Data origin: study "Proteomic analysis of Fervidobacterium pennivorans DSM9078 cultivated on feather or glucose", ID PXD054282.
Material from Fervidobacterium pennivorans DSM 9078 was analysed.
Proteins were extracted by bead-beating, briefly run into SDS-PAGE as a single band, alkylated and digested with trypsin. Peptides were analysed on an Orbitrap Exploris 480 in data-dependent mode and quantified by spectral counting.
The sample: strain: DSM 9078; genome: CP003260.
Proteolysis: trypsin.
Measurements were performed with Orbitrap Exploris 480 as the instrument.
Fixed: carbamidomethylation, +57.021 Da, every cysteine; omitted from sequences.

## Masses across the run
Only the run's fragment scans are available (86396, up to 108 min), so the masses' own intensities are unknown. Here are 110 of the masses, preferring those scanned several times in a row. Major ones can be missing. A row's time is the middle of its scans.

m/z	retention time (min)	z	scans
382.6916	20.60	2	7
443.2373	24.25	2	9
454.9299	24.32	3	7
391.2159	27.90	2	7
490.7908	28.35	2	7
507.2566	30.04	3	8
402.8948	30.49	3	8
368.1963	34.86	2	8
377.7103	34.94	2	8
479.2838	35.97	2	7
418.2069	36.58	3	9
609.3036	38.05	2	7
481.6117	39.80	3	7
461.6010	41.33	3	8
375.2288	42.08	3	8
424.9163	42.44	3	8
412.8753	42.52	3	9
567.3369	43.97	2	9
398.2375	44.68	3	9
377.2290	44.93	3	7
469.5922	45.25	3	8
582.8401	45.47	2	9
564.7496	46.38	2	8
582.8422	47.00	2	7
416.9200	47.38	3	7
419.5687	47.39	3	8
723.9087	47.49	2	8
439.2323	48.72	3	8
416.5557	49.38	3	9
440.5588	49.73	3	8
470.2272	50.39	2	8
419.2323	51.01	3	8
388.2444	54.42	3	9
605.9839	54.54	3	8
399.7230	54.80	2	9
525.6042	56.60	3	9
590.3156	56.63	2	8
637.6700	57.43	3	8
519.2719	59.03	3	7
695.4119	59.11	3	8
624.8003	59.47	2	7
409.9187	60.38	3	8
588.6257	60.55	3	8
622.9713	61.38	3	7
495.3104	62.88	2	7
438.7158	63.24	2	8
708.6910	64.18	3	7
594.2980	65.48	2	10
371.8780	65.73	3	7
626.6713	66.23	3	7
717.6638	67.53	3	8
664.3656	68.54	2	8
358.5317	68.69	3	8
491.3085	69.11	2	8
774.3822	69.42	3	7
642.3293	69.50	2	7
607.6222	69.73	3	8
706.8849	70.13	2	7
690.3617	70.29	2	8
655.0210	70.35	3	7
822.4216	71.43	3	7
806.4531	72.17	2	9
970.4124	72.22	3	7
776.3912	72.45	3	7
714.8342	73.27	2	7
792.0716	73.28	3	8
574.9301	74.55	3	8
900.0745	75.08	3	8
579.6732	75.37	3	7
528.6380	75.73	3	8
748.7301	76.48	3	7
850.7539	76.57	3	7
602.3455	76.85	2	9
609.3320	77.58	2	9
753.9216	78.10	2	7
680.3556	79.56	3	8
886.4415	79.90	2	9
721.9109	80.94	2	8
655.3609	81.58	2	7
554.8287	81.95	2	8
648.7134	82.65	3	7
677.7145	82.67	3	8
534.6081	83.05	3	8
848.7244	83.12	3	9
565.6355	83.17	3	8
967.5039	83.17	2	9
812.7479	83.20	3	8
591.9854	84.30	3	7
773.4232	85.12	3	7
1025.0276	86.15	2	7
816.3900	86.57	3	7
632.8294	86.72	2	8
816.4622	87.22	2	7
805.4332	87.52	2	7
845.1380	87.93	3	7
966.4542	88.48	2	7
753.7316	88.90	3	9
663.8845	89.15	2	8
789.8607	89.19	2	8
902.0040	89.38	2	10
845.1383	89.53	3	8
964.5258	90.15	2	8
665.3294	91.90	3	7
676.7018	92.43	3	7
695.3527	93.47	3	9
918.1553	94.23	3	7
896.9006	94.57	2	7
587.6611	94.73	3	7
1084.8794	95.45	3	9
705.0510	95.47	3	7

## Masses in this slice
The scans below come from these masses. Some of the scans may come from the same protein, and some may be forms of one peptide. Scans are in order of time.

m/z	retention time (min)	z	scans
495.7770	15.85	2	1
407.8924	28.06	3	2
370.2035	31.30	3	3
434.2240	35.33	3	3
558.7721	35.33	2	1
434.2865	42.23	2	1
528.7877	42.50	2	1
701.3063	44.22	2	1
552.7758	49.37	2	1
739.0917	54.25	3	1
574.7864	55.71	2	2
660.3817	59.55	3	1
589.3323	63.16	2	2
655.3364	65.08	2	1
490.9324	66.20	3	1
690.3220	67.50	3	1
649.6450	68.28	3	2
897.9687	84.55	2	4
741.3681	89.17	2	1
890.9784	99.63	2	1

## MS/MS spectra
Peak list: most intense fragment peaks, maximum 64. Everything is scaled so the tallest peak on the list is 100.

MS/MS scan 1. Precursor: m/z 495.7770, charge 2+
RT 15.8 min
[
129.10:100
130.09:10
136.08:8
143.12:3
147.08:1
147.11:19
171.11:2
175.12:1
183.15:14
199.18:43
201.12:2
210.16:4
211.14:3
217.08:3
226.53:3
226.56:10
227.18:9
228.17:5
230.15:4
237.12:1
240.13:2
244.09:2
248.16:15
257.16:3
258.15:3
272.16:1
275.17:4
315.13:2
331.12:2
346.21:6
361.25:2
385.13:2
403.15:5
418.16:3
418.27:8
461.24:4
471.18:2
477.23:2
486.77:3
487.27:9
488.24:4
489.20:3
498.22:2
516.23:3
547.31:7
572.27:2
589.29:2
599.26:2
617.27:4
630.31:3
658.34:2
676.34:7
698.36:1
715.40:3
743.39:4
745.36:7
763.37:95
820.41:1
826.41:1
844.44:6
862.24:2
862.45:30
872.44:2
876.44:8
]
First choice: KVSEEGLTK - firm, 99%
From: Ribulose-5-phosphate 4-epimerase-like epimerase or aldolase (Ferpe_0843, H9UBR6)
Peaks accounted for: 129.10: y1-H2O+ | 130.09: y1-NH3+ | 143.12: internal GL-CO | 147.11: y1+ | 171.11: internal GL | 201.12: y4-NH3++ | 210.16: b2-H2O+ | 211.14: b2-NH3+ | 217.08: internal SE | 228.17: b2+ | 230.15: y2-H2O+ | 248.16: y2+ | 272.16: internal GLT | 361.25: y3+ | 403.15: internal SEEG | 418.27: y4+ | 486.77: precursor-H2O++ | 487.27: precursor-NH3++ | 547.31: y5+ | 630.31: b6+ | 658.34: y6-H2O+ | 715.40: a7+ | 743.39: b7+ | 745.36: y7-H2O+ | 844.44: b8+ | 862.45: y8+

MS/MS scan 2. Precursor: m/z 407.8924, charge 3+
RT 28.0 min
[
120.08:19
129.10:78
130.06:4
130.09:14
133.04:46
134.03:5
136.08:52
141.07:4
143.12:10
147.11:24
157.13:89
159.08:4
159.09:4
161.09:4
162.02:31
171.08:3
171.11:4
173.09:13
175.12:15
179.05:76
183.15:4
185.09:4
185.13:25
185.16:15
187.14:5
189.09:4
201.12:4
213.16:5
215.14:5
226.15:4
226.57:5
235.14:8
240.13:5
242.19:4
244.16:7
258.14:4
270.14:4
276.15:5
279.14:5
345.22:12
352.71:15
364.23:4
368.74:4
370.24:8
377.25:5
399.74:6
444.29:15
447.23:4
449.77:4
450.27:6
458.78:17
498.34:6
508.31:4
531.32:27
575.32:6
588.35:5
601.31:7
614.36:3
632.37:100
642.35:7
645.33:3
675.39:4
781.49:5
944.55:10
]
First choice: unidentified

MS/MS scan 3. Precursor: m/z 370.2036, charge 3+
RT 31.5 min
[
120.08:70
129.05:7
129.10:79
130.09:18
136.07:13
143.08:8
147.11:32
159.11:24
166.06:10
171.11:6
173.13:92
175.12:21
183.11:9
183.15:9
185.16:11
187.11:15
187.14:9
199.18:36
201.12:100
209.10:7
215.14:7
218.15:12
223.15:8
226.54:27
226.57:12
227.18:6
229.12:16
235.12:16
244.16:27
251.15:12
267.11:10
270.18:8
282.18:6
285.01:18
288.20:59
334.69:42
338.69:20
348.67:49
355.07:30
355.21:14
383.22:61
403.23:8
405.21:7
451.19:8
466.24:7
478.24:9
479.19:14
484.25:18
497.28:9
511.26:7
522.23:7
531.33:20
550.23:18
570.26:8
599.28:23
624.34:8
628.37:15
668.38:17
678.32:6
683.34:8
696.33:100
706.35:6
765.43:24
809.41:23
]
First choice: VSILPDEHAK - firm, 99%
From: Ribulose-5-phosphate 4-epimerase-like epimerase or aldolase (Ferpe_0843, H9UBR6)
Peaks accounted for: 129.10: y1-H2O+ | 130.09: y1-NH3+ | 147.11: y1+ | 159.11: a2+ | 187.11: b2+ | 201.12: y2-NH3+ | 218.15: y2+ | 282.18: b3-H2O+ | 348.67: y6++ | 355.21: y3+ | 405.21: y7++ | 466.24: y4-H2O+ | 479.19: internal PDEH | 484.25: y4+ | 550.23: internal PDEHA | 599.28: y5+ | 678.32: y6-H2O+ | 696.33: y6+ | 809.41: y7+

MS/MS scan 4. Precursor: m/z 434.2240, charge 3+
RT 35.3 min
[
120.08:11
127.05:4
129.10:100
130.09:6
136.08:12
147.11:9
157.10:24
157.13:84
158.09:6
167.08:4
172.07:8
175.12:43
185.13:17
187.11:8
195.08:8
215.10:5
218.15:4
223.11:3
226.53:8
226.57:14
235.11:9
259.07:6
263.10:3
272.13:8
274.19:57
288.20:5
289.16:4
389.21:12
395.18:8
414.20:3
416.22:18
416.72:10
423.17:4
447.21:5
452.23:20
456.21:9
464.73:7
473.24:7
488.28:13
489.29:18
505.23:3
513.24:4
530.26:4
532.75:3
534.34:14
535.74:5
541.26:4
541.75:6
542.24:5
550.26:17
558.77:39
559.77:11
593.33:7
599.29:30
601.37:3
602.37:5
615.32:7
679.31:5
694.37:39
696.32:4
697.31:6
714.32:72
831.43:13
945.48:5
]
First choice: ALGNNHCVFLR - firm, 99%
From: Ribulose-5-phosphate 4-epimerase-like epimerase or aldolase (Ferpe_0843, H9UBR6)
Peaks accounted for: 120.08: F immonium | 157.13: a2+ | 158.09: y1-NH3+ | 175.12: y1+ | 185.13: b2+ | 288.20: y2+ | 416.22: y6++ | 423.17: internal GNNH | 452.23: b5-H2O+ | 464.73: y7-NH3++ | 473.24: y7++ | 530.26: y8++ | 534.34: y4+ | 550.26: y9-NH3++ | 558.77: y9++ | 615.32: y10++ | 694.37: y5+ | 831.43: y6+
Likely also present: TSKDYTIVDVR (3+), giving 274.19: y2+ | 389.21: y3+ | 488.28: y4+ | 601.37: y5+ | 696.32: b6+

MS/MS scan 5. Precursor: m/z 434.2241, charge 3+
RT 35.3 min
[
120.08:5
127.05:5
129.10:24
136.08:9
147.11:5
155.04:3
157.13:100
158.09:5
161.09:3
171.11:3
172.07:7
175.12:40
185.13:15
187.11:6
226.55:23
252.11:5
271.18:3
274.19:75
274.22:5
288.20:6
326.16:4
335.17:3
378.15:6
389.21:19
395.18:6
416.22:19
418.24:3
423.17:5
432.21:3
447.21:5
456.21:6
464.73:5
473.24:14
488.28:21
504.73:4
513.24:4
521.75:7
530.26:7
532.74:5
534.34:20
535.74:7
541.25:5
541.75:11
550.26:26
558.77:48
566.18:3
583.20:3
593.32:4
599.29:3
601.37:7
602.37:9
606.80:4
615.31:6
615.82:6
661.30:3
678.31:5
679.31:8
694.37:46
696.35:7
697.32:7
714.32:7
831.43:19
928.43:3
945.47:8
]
The same precursor as scan 4 and at about the same time. Recurring here: scan 4's y4+, y5+, y6+, y6++, y7++, y8++, y9++ and y10++.
First choice: ALGNNHCVFLR - firm, 99%
From: Ribulose-5-phosphate 4-epimerase-like epimerase or aldolase (Ferpe_0843, H9UBR6)
Peaks accounted for: 120.08: F immonium | 157.13: a2+ | 158.09: y1-NH3+ | 171.11: internal LG | 172.07: internal GN | 175.12: y1+ | 185.13: b2+ | 252.11: internal NH | 271.18: y2-NH3+ | 288.20: y2+ | 416.22: y6++ | 418.24: y3-NH3+ | 423.17: internal GNNH | 464.73: y7-NH3++ | 473.24: y7++ | 521.75: y8-NH3++ | 530.26: y8++ | 534.34: y4+ | 550.26: y9-NH3++ | 558.77: y9++ | 606.80: y10-NH3++ | 615.31: y10++ | 615.82: y10++ M+1 | 694.37: y5+ | 831.43: y6+ | 945.47: y7+
Likely also present: TSKDYTIVDVR (3+), giving 274.19: y2+ | 389.21: y3+ | 432.21: b4+ | 488.28: y4+ | 601.37: y5+

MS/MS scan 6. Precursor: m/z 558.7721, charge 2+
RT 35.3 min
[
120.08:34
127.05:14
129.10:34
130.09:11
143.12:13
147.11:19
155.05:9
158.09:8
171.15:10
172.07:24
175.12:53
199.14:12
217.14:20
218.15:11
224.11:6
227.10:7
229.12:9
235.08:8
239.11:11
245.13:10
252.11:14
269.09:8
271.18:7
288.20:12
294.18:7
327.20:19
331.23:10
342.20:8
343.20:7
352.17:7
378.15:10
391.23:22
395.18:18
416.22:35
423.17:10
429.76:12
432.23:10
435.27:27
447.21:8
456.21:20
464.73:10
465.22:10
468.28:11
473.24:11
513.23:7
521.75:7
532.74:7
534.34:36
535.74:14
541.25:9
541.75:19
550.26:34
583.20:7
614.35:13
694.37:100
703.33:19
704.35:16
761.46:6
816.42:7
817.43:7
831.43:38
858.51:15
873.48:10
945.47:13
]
Against scan 4, the neutral mass is about 184.12 Da lighter. The peaks in common include that scan's y1+, y2+, y4+, y5+, y6+, y6++ and y7++.
First choice: GNNHCVFLR - firm, 99%
From: Ribulose-5-phosphate 4-epimerase-like epimerase or aldolase (Ferpe_0843, H9UBR6)
Peaks accounted for: 120.08: F immonium | 155.05: b2-NH3+ | 158.09: y1-NH3+ | 172.07: b2+ | 175.12: y1+ | 224.11: internal NH-CO | 252.11: internal NH | 269.09: b3-NH3+ | 271.18: y2-NH3+ | 288.20: y2+ | 395.18: a4+ | 416.22: y6++ | 423.17: b4+ | 435.27: y3+ | 464.73: y7-NH3++ | 473.24: y7++ | 521.75: y8-NH3++ | 534.34: y4+ | 550.26: precursor-NH3++ | 583.20: b5+ | 694.37: y5+ | 831.43: y6+ | 945.47: y7+

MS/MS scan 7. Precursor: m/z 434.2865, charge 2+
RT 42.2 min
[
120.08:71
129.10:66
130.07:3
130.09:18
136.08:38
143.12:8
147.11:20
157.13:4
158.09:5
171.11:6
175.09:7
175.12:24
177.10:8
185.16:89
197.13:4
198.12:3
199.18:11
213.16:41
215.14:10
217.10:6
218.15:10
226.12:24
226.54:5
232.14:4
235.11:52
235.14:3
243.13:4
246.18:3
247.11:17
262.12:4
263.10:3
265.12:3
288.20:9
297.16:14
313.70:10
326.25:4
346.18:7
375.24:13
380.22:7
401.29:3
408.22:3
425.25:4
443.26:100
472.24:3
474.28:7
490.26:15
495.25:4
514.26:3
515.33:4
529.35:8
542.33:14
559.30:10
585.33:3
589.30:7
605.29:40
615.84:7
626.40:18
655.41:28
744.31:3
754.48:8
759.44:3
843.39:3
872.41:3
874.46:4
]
First choice: IVLVPQAK - firm, 99%
From: Glycosyl transferase (Ferpe_0145, H9U9V5)
Peaks accounted for: 129.10: y1-H2O+ | 130.09: y1-NH3+ | 147.11: y1+ | 185.16: a2+ | 213.16: b2+ | 218.15: y2+ | 297.16: internal PQA | 326.25: b3+ | 425.25: y4-H2O+ | 443.26: y4+ | 542.33: y5+ | 655.41: y6+ | 754.48: y7+

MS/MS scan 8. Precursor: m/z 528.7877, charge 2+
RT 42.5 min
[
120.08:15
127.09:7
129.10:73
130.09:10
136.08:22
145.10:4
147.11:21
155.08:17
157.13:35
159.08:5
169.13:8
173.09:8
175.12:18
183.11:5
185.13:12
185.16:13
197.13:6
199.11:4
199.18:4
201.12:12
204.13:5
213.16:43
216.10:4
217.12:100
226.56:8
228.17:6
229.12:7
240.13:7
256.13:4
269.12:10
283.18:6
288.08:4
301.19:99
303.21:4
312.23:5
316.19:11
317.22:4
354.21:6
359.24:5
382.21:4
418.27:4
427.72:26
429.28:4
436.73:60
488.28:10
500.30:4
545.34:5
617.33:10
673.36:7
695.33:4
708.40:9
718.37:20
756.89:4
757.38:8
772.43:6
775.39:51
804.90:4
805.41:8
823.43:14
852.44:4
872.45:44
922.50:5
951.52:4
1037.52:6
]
First choice: ALPGTEELAR - firm, 99%
From: Ribulose-5-phosphate 4-epimerase-like epimerase or aldolase (Ferpe_0843, H9UBR6)
Peaks accounted for: 157.13: a2+ | 175.12: y1+ | 185.13: b2+ | 256.13: internal PGT | 359.24: y3+ | 427.72: y8-H2O++ | 436.73: y8++ | 488.28: y4+ | 617.33: y5+ | 718.37: y6+ | 757.38: y7-H2O+ | 775.39: y7+ | 872.45: y8+

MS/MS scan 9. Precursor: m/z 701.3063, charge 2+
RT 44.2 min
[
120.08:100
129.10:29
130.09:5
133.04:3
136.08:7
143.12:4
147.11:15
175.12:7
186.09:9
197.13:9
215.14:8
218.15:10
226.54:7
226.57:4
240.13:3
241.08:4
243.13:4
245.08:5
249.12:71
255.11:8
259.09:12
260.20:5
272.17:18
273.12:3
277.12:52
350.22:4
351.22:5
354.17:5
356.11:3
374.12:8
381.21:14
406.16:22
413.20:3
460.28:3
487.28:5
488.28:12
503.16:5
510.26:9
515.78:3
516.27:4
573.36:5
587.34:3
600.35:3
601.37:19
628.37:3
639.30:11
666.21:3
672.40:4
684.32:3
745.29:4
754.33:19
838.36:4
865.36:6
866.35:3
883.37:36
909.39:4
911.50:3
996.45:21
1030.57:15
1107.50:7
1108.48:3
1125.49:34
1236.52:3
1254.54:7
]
First choice: no peptide assigned

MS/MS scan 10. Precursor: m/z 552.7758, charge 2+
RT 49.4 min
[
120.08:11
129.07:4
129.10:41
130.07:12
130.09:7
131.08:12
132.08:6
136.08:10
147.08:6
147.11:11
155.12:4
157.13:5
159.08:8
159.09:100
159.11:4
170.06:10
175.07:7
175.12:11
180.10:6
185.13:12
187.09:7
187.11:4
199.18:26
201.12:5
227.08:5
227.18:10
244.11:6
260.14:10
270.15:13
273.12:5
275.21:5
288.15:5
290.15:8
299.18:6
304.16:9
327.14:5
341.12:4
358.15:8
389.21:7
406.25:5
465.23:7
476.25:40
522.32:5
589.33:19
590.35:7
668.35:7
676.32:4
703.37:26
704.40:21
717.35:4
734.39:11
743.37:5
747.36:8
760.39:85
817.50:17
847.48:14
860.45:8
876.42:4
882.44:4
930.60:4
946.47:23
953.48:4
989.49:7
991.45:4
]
First choice: GTWGNISVRD - firm, 99%
From: Ribulose-5-phosphate 4-epimerase-like epimerase or aldolase (Ferpe_0843, H9UBR6)
Peaks accounted for: 131.08: a2+ | 159.08: b2+ | 159.09: W immonium | 159.11: internal SV-CO | 187.11: internal SV | 201.12: internal IS | 244.11: internal WG | 273.12: y2-NH3+ | 290.15: y2+ | 327.14: b3-H2O+ | 358.15: internal WGN | 389.21: y3+ | 465.23: y8-NH3++ | 476.25: y4+ | 589.33: y5+ | 703.37: y6+ | 743.37: y7-NH3+ | 760.39: y7+ | 946.47: y8+

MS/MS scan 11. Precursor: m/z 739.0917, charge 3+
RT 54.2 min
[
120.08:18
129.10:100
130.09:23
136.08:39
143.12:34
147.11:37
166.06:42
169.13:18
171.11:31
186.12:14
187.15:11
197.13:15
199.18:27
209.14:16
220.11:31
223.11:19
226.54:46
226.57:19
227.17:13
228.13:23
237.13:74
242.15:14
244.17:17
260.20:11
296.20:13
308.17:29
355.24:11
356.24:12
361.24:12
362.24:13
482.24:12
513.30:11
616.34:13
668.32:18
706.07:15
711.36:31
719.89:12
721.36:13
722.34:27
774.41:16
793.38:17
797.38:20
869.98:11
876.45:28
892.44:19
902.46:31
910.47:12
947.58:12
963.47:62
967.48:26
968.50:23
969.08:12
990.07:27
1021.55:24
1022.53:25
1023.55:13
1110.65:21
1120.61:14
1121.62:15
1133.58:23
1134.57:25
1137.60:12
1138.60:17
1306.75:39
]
First choice: VHAIIHTHPVYSTIVSVTLK - good, 90%
From: Ribulose-5-phosphate 4-epimerase-like epimerase or aldolase (Ferpe_0843, H9UBR6)
Peaks accounted for: 129.10: y1-H2O+ | 130.09: y1-NH3+ | 136.08: Y immonium | 147.11: y1+ | 209.14: a2+ | 237.13: b2+ | 260.20: y2+ | 308.17: b3+ | 361.24: y3+ | 706.07: y19+++ | 719.89: b13-H2O++ | 947.58: y9+ | 990.07: y18++ | 1110.65: y10+ | 1306.75: y12+

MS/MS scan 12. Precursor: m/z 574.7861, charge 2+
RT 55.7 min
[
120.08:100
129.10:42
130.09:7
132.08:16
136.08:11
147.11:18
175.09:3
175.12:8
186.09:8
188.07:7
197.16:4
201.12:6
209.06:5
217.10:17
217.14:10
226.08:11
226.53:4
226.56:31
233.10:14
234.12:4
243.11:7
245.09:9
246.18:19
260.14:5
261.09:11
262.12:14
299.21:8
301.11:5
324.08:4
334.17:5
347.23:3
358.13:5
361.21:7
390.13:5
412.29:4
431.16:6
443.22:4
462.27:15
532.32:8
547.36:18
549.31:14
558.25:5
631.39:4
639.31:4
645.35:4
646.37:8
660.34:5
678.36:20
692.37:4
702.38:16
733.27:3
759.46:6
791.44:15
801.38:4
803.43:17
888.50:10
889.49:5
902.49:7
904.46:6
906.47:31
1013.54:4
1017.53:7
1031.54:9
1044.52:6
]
First choice: NQDIEFNLR - tentative, 50%; alternatively NQDIEFNIR - tentative, 50%
The sequence fits with Ile and with Leu.
From: Glycosyl transferase (Ferpe_0145, H9U9V5)
Peaks accounted for under the best match: 120.08: F immonium | 175.12: y1+ | 226.08: b2-NH3+ | 243.11: b2+ | 358.13: b3+ | 549.31: y4+ | 660.34: y5-H2O+ | 678.36: y5+ | 791.44: y6+ | 906.47: y7+
Likely also present: FNADIKEVTGGNIDVK (3+), giving 147.11: y1+ | 246.18: y2+ | 262.12: b2+ | 361.21: y3+ | 645.35: y6+ | 702.38: y7+ | 803.43: y8+ | 902.49: y9+ | 1031.54: y10+

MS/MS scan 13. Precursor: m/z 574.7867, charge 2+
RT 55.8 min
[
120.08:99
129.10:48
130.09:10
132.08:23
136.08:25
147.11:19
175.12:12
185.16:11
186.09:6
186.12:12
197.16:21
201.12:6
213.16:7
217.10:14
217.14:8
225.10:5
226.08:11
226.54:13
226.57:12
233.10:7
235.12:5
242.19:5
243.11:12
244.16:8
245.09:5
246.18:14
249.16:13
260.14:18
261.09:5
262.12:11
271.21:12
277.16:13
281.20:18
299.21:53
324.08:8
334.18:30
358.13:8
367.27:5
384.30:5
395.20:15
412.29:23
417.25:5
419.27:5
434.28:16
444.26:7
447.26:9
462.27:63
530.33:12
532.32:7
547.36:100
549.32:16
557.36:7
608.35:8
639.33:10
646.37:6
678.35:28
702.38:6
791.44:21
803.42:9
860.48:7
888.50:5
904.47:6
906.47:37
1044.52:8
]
First choice: NQDIEFNLR - tentative, 50%; alternatively NQDIEFNIR - tentative, 50%
The sequence fits with Ile and with Leu.
From: Glycosyl transferase (Ferpe_0145, H9U9V5)
Peaks accounted for under the best match: 120.08: F immonium | 175.12: y1+ | 225.10: b2-H2O+ | 226.08: b2-NH3+ | 243.11: b2+ | 358.13: b3+ | 549.32: y4+ | 678.35: y5+ | 791.44: y6+ | 906.47: y7+

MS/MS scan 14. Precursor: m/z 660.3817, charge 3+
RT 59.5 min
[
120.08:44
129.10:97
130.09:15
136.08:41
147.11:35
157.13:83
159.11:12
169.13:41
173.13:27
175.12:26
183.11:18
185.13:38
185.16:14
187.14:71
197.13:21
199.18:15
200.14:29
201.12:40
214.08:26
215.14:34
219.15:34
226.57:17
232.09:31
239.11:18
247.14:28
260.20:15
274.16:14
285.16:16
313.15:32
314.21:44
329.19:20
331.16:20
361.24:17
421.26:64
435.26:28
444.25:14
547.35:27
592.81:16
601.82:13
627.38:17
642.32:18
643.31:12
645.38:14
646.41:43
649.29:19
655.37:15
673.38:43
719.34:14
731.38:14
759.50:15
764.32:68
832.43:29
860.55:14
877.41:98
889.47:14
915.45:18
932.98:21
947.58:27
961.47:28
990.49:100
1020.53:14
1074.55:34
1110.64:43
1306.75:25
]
Compared with scan 11, this peptide measures about 236.13 Da lighter. Recurring here: scan 11's y1+, y2+, y3+, y9+, y10+ and y12+.
First choice: AIIHTHPVYSTIVSVTLK - firm, 99%
From: Ribulose-5-phosphate 4-epimerase-like epimerase or aldolase (Ferpe_0843, H9UBR6)
Peaks accounted for: 129.10: y1-H2O+ | 130.09: y1-NH3+ | 136.08: Y immonium | 147.11: y1+ | 157.13: a2+ | 185.13: b2+ | 260.20: y2+ | 314.21: internal TIV | 361.24: y3+ | 435.26: b8++ | 547.35: y5+ | 601.82: b11-H2O++ | 645.38: y12-NH3++ | 646.41: y6+ | 655.37: b6-H2O+ | 673.38: b6+ | 759.50: y7+ | 860.55: y8+ | 947.58: y9+ | 1110.64: y10+ | 1306.75: y12+

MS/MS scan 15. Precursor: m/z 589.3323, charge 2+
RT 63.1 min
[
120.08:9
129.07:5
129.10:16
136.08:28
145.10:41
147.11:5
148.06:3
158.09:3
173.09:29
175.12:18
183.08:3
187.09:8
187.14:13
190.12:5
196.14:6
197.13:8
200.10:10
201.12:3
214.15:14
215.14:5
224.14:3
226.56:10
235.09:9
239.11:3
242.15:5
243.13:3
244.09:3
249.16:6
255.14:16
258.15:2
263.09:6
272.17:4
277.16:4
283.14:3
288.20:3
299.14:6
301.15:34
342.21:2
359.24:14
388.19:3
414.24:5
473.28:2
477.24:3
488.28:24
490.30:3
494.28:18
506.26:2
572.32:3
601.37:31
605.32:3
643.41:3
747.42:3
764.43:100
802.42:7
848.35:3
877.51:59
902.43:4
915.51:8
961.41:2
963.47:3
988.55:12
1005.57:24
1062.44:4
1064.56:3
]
First choice: TAQIYIEALR - firm, 99%
From: Ribulose-5-phosphate 4-epimerase-like epimerase or aldolase (Ferpe_0843, H9UBR6)
Peaks accounted for: 136.08: Y immonium | 145.10: a2+ | 158.09: y1-NH3+ | 173.09: b2+ | 175.12: y1+ | 200.10: internal AQ | 214.15: internal QI-CO | 215.14: internal IE-CO | 242.15: internal QI | 243.13: internal IE | 249.16: internal IY-CO | 277.16: internal IY | 283.14: b3-H2O+ | 288.20: y2+ | 301.15: b3+ | 342.21: y3-NH3+ | 359.24: y3+ | 414.24: b4+ | 477.24: internal YIEA | 488.28: y4+ | 494.28: y8-H2O++ | 601.37: y5+ | 764.43: y6+ | 877.51: y7+ | 988.55: y8-NH3+ | 1005.57: y8+

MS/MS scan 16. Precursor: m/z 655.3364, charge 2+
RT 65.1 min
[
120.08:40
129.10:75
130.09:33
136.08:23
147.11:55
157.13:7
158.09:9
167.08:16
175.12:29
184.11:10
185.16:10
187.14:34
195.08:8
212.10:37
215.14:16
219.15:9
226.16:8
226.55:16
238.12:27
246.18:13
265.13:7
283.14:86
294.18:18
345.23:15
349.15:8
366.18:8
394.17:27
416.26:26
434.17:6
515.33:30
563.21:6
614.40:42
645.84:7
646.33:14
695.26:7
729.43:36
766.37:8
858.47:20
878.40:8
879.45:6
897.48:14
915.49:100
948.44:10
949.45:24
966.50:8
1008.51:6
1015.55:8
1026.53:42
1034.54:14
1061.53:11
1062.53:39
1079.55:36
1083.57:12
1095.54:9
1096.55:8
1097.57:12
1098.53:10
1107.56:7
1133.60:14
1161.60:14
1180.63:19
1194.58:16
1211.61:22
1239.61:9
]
First choice: TLESLLNNDYK - tentative, 50%; alternatively TIESLLNNDYK - speculative, 25%; alternatively another sequence or form - speculative, 25%
The sequence fits with Ile and with Leu.
From: Glycosyl transferase (Ferpe_0145, H9U9V5), if the peptide is right
Peaks accounted for under the best match: 129.10: y1-H2O+ | 130.09: y1-NH3+ | 136.08: Y immonium | 147.11: y1+ | 187.14: a2+ | 215.14: b2+ | 646.33: precursor-H2O++ | 766.37: y6+ | 879.45: y7+ | 966.50: y8+ | 1095.54: y9+

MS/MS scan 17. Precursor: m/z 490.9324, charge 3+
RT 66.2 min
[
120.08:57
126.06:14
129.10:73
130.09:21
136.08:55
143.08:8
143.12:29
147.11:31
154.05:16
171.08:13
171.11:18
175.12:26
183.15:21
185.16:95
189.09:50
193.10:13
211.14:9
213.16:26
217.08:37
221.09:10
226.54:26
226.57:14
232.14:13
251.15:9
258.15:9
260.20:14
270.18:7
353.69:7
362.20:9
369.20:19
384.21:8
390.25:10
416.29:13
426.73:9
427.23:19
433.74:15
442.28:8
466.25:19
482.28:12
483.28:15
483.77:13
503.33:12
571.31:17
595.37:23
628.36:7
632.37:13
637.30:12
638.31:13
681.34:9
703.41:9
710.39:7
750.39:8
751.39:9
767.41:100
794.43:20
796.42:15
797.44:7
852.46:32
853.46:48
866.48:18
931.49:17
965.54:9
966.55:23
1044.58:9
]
First choice: SELPLHIEIYEK - firm, 99%
From: Ribulose-5-phosphate 4-epimerase-like epimerase or aldolase (Ferpe_0843, H9UBR6)
Peaks accounted for: 129.10: y1-H2O+ | 130.09: y1-NH3+ | 136.08: Y immonium | 147.11: y1+ | 189.09: a2+ | 217.08: b2+ | 258.15: y2-H2O+ | 466.25: y7++ | 571.31: y9++ | 681.34: y5+ | 703.41: internal PLHIEI | 794.43: y6+ | 931.49: y7+ | 1044.58: y8+

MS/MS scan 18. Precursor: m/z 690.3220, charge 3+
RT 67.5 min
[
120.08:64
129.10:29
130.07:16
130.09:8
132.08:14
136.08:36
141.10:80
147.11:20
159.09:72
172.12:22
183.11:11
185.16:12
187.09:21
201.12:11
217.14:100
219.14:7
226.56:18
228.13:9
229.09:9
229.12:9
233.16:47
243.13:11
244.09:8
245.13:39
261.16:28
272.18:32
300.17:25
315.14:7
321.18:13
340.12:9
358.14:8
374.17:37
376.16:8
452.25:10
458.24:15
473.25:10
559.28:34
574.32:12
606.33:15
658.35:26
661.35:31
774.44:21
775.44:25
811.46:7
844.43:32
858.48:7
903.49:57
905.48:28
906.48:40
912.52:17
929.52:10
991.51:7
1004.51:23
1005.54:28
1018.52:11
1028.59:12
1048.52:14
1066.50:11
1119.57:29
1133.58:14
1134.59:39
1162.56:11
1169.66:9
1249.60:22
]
First choice: LWENNYSNGFWVTHSSK - firm, 99%
From: Glycosyl transferase (Ferpe_0145, H9U9V5)
Peaks accounted for: 120.08: F immonium | 129.10: y1-H2O+ | 130.09: y1-NH3+ | 136.08: Y immonium | 147.11: y1+ | 159.09: W immonium | 272.18: a2+ | 300.17: b2+ | 321.18: y3+ | 340.12: internal ENN-H2O | 358.14: internal ENN | 458.24: y4+ | 559.28: y5+ | 658.35: y6+ | 844.43: y7+ | 991.51: y8+ | 1048.52: y9+ | 1162.56: y10+ | 1249.60: y11+
Likely also present: MIEVMISGEQIK (2+), giving 245.13: b2+ | 374.17: b3+ | 473.25: b4+ | 574.32: y5+ | 661.35: y6+ | 774.44: y7+ | 905.48: y8+

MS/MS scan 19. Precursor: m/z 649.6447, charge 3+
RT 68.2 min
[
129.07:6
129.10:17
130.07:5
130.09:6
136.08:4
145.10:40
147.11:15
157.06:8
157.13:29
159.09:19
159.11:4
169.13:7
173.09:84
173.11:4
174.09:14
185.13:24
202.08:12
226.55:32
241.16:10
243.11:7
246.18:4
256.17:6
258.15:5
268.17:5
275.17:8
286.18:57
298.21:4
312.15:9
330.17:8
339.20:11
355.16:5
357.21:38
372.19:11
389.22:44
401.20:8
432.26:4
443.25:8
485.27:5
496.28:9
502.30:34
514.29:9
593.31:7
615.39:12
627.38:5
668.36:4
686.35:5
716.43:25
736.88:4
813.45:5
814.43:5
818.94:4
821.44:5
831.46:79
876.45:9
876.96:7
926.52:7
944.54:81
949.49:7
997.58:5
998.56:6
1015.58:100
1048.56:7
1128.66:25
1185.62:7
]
First choice: unidentified

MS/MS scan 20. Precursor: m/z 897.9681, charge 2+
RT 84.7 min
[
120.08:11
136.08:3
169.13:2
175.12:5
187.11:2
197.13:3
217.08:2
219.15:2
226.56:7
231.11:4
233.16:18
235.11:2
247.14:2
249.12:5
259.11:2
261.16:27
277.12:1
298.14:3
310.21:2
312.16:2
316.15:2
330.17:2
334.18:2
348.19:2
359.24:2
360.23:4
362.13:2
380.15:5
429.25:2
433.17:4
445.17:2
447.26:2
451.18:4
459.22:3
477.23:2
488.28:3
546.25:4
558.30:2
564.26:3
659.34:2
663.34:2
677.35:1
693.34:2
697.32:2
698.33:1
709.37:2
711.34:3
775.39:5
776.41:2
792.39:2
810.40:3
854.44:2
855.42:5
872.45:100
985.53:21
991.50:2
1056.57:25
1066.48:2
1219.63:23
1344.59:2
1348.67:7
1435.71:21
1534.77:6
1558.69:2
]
Compared with scan 8, this peptide measures about 738.36 Da heavier. The peaks in common include scan 8's y1+, y3+, y4+, y7+ and y8+.
First choice: LFVSEYALPGTEELAR - firm, 99%
From: Ribulose-5-phosphate 4-epimerase-like epimerase or aldolase (Ferpe_0843, H9UBR6)
Peaks accounted for: 120.08: F immonium | 136.08: Y immonium | 175.12: y1+ | 187.11: internal VS | 217.08: internal SE | 219.15: internal FV-CO | 233.16: a2+ | 235.11: internal YA | 247.14: internal FV | 261.16: b2+ | 348.19: internal YAL | 359.24: y3+ | 360.23: b3+ | 362.13: internal SEY-H2O | 380.15: internal SEY | 429.25: b4-H2O+ | 447.26: b4+ | 451.18: internal SEYA | 477.23: internal EYAL | 488.28: y4+ | 558.30: b5-H2O+ | 775.39: y7+ | 792.39: b7-H2O+ | 810.40: b7+ | 854.44: y8-H2O+ | 855.42: y8-NH3+ | 872.45: y8+ | 985.53: y9+ | 1056.57: y10+ | 1219.63: y11+ | 1348.67: y12+ | 1435.71: y13+ | 1534.77: y14+

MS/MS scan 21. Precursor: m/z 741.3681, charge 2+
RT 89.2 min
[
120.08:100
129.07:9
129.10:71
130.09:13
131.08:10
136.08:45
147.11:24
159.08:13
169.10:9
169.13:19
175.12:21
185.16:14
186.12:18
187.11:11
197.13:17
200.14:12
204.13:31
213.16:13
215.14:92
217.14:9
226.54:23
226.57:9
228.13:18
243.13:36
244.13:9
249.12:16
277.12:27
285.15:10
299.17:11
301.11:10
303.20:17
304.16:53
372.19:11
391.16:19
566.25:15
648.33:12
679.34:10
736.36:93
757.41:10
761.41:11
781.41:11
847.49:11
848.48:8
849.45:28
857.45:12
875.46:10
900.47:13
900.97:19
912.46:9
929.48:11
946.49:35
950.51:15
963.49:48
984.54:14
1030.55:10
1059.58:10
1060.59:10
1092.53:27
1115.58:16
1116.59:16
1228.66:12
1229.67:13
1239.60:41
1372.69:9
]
First choice: EIFENIGLFDER - firm, 99%
From: Glycosyl transferase (Ferpe_0145, H9U9V5)
Peaks accounted for: 120.08: F immonium | 175.12: y1+ | 200.14: internal NI-CO | 215.14: a2+ | 228.13: internal NI | 243.13: b2+ | 249.12: internal FE-CO | 277.12: internal FE | 285.15: internal NIG | 304.16: y2+ | 372.19: b3-H2O+ | 391.16: internal FEN | 566.25: y4+ | 679.34: y5+ | 736.36: y6+ | 849.45: y7+ | 963.49: y8+ | 1092.53: y9+ | 1239.60: y10+

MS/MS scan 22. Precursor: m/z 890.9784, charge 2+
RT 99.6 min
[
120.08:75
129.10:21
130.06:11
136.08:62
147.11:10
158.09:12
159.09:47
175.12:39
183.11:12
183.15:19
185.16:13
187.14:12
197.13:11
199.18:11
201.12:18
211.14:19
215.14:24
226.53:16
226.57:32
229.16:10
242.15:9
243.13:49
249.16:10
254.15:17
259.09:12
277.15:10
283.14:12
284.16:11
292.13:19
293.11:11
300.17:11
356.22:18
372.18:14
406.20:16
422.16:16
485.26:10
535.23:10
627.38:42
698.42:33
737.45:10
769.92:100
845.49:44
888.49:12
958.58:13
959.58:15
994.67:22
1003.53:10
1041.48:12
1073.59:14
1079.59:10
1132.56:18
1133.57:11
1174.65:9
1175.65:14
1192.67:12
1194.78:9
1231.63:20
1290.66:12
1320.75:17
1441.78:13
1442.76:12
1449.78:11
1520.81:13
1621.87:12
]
First choice: EIPPIVEDAVMILGER - good, 90%
From: Ribulose-5-phosphate 4-epimerase-like epimerase or aldolase (Ferpe_0843, H9UBR6)
Peaks accounted for: 158.09: y1-NH3+ | 175.12: y1+ | 215.14: a2+ | 243.13: b2+ | 769.92: y14++ | 888.49: y8+ | 1003.53: y9+ | 1132.56: y10+ | 1231.63: y11+ | 1441.78: y13+ | 1520.81: y14-H2O+

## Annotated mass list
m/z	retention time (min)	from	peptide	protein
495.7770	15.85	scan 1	KVSEEGLTK	Ribulose-5-phosphate 4-epimerase-like epimerase or aldolase (H9UBR6)
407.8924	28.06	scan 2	unassigned	-
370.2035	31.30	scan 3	VSILPDEHAK	Ribulose-5-phosphate 4-epimerase-like epimerase or aldolase (H9UBR6)
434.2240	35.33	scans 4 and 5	ALGNNHCVFLR	Ribulose-5-phosphate 4-epimerase-like epimerase or aldolase (H9UBR6)
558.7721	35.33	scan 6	GNNHCVFLR	Ribulose-5-phosphate 4-epimerase-like epimerase or aldolase (H9UBR6)
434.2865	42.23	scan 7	IVLVPQAK	Glycosyl transferase (H9U9V5)
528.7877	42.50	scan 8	ALPGTEELAR	Ribulose-5-phosphate 4-epimerase-like epimerase or aldolase (H9UBR6)
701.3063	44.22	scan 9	unassigned	-
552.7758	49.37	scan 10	GTWGNISVRD	Ribulose-5-phosphate 4-epimerase-like epimerase or aldolase (H9UBR6)
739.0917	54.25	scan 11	VHAIIHTHPVYSTIVSVTLK	Ribulose-5-phosphate 4-epimerase-like epimerase or aldolase (H9UBR6)
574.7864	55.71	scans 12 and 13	NQDIEFNLR (I or L uncertain)	Glycosyl transferase (H9U9V5)
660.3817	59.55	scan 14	AIIHTHPVYSTIVSVTLK	Ribulose-5-phosphate 4-epimerase-like epimerase or aldolase (H9UBR6)
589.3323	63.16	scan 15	TAQIYIEALR	Ribulose-5-phosphate 4-epimerase-like epimerase or aldolase (H9UBR6)
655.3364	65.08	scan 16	TLESLLNNDYK (uncertain)	Glycosyl transferase (H9U9V5), if the peptide is right
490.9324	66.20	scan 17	SELPLHIEIYEK	Ribulose-5-phosphate 4-epimerase-like epimerase or aldolase (H9UBR6)
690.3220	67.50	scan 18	LWENNYSNGFWVTHSSK	Glycosyl transferase (H9U9V5)
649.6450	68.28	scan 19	unassigned	-
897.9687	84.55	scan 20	LFVSEYALPGTEELAR	Ribulose-5-phosphate 4-epimerase-like epimerase or aldolase (H9UBR6)
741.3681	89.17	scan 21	EIFENIGLFDER	Glycosyl transferase (H9U9V5)
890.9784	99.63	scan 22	EIPPIVEDAVMILGER	Ribulose-5-phosphate 4-epimerase-like epimerase or aldolase (H9UBR6)

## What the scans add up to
- Scans 1, 3, 4, 5, 6, 8, 10, 11, 14, 15, 17, 20 and 22: 12 peptides of Ribulose-5-phosphate 4-epimerase-like epimerase or aldolase (Ferpe_0843, H9UBR6). These scans cover residues 28-46, 85-96, 100-151, 156-166, 190-199 and 203-212 of its 225 residues.
- Scans 7, 12, 13, 18 and 21: 4 peptides of Glycosyl transferase (Ferpe_0145, H9U9V5). These scans cover residues 175-186, 190-198, 206-213 and 225-241 of its 336 residues. Scan 16 may belong here too.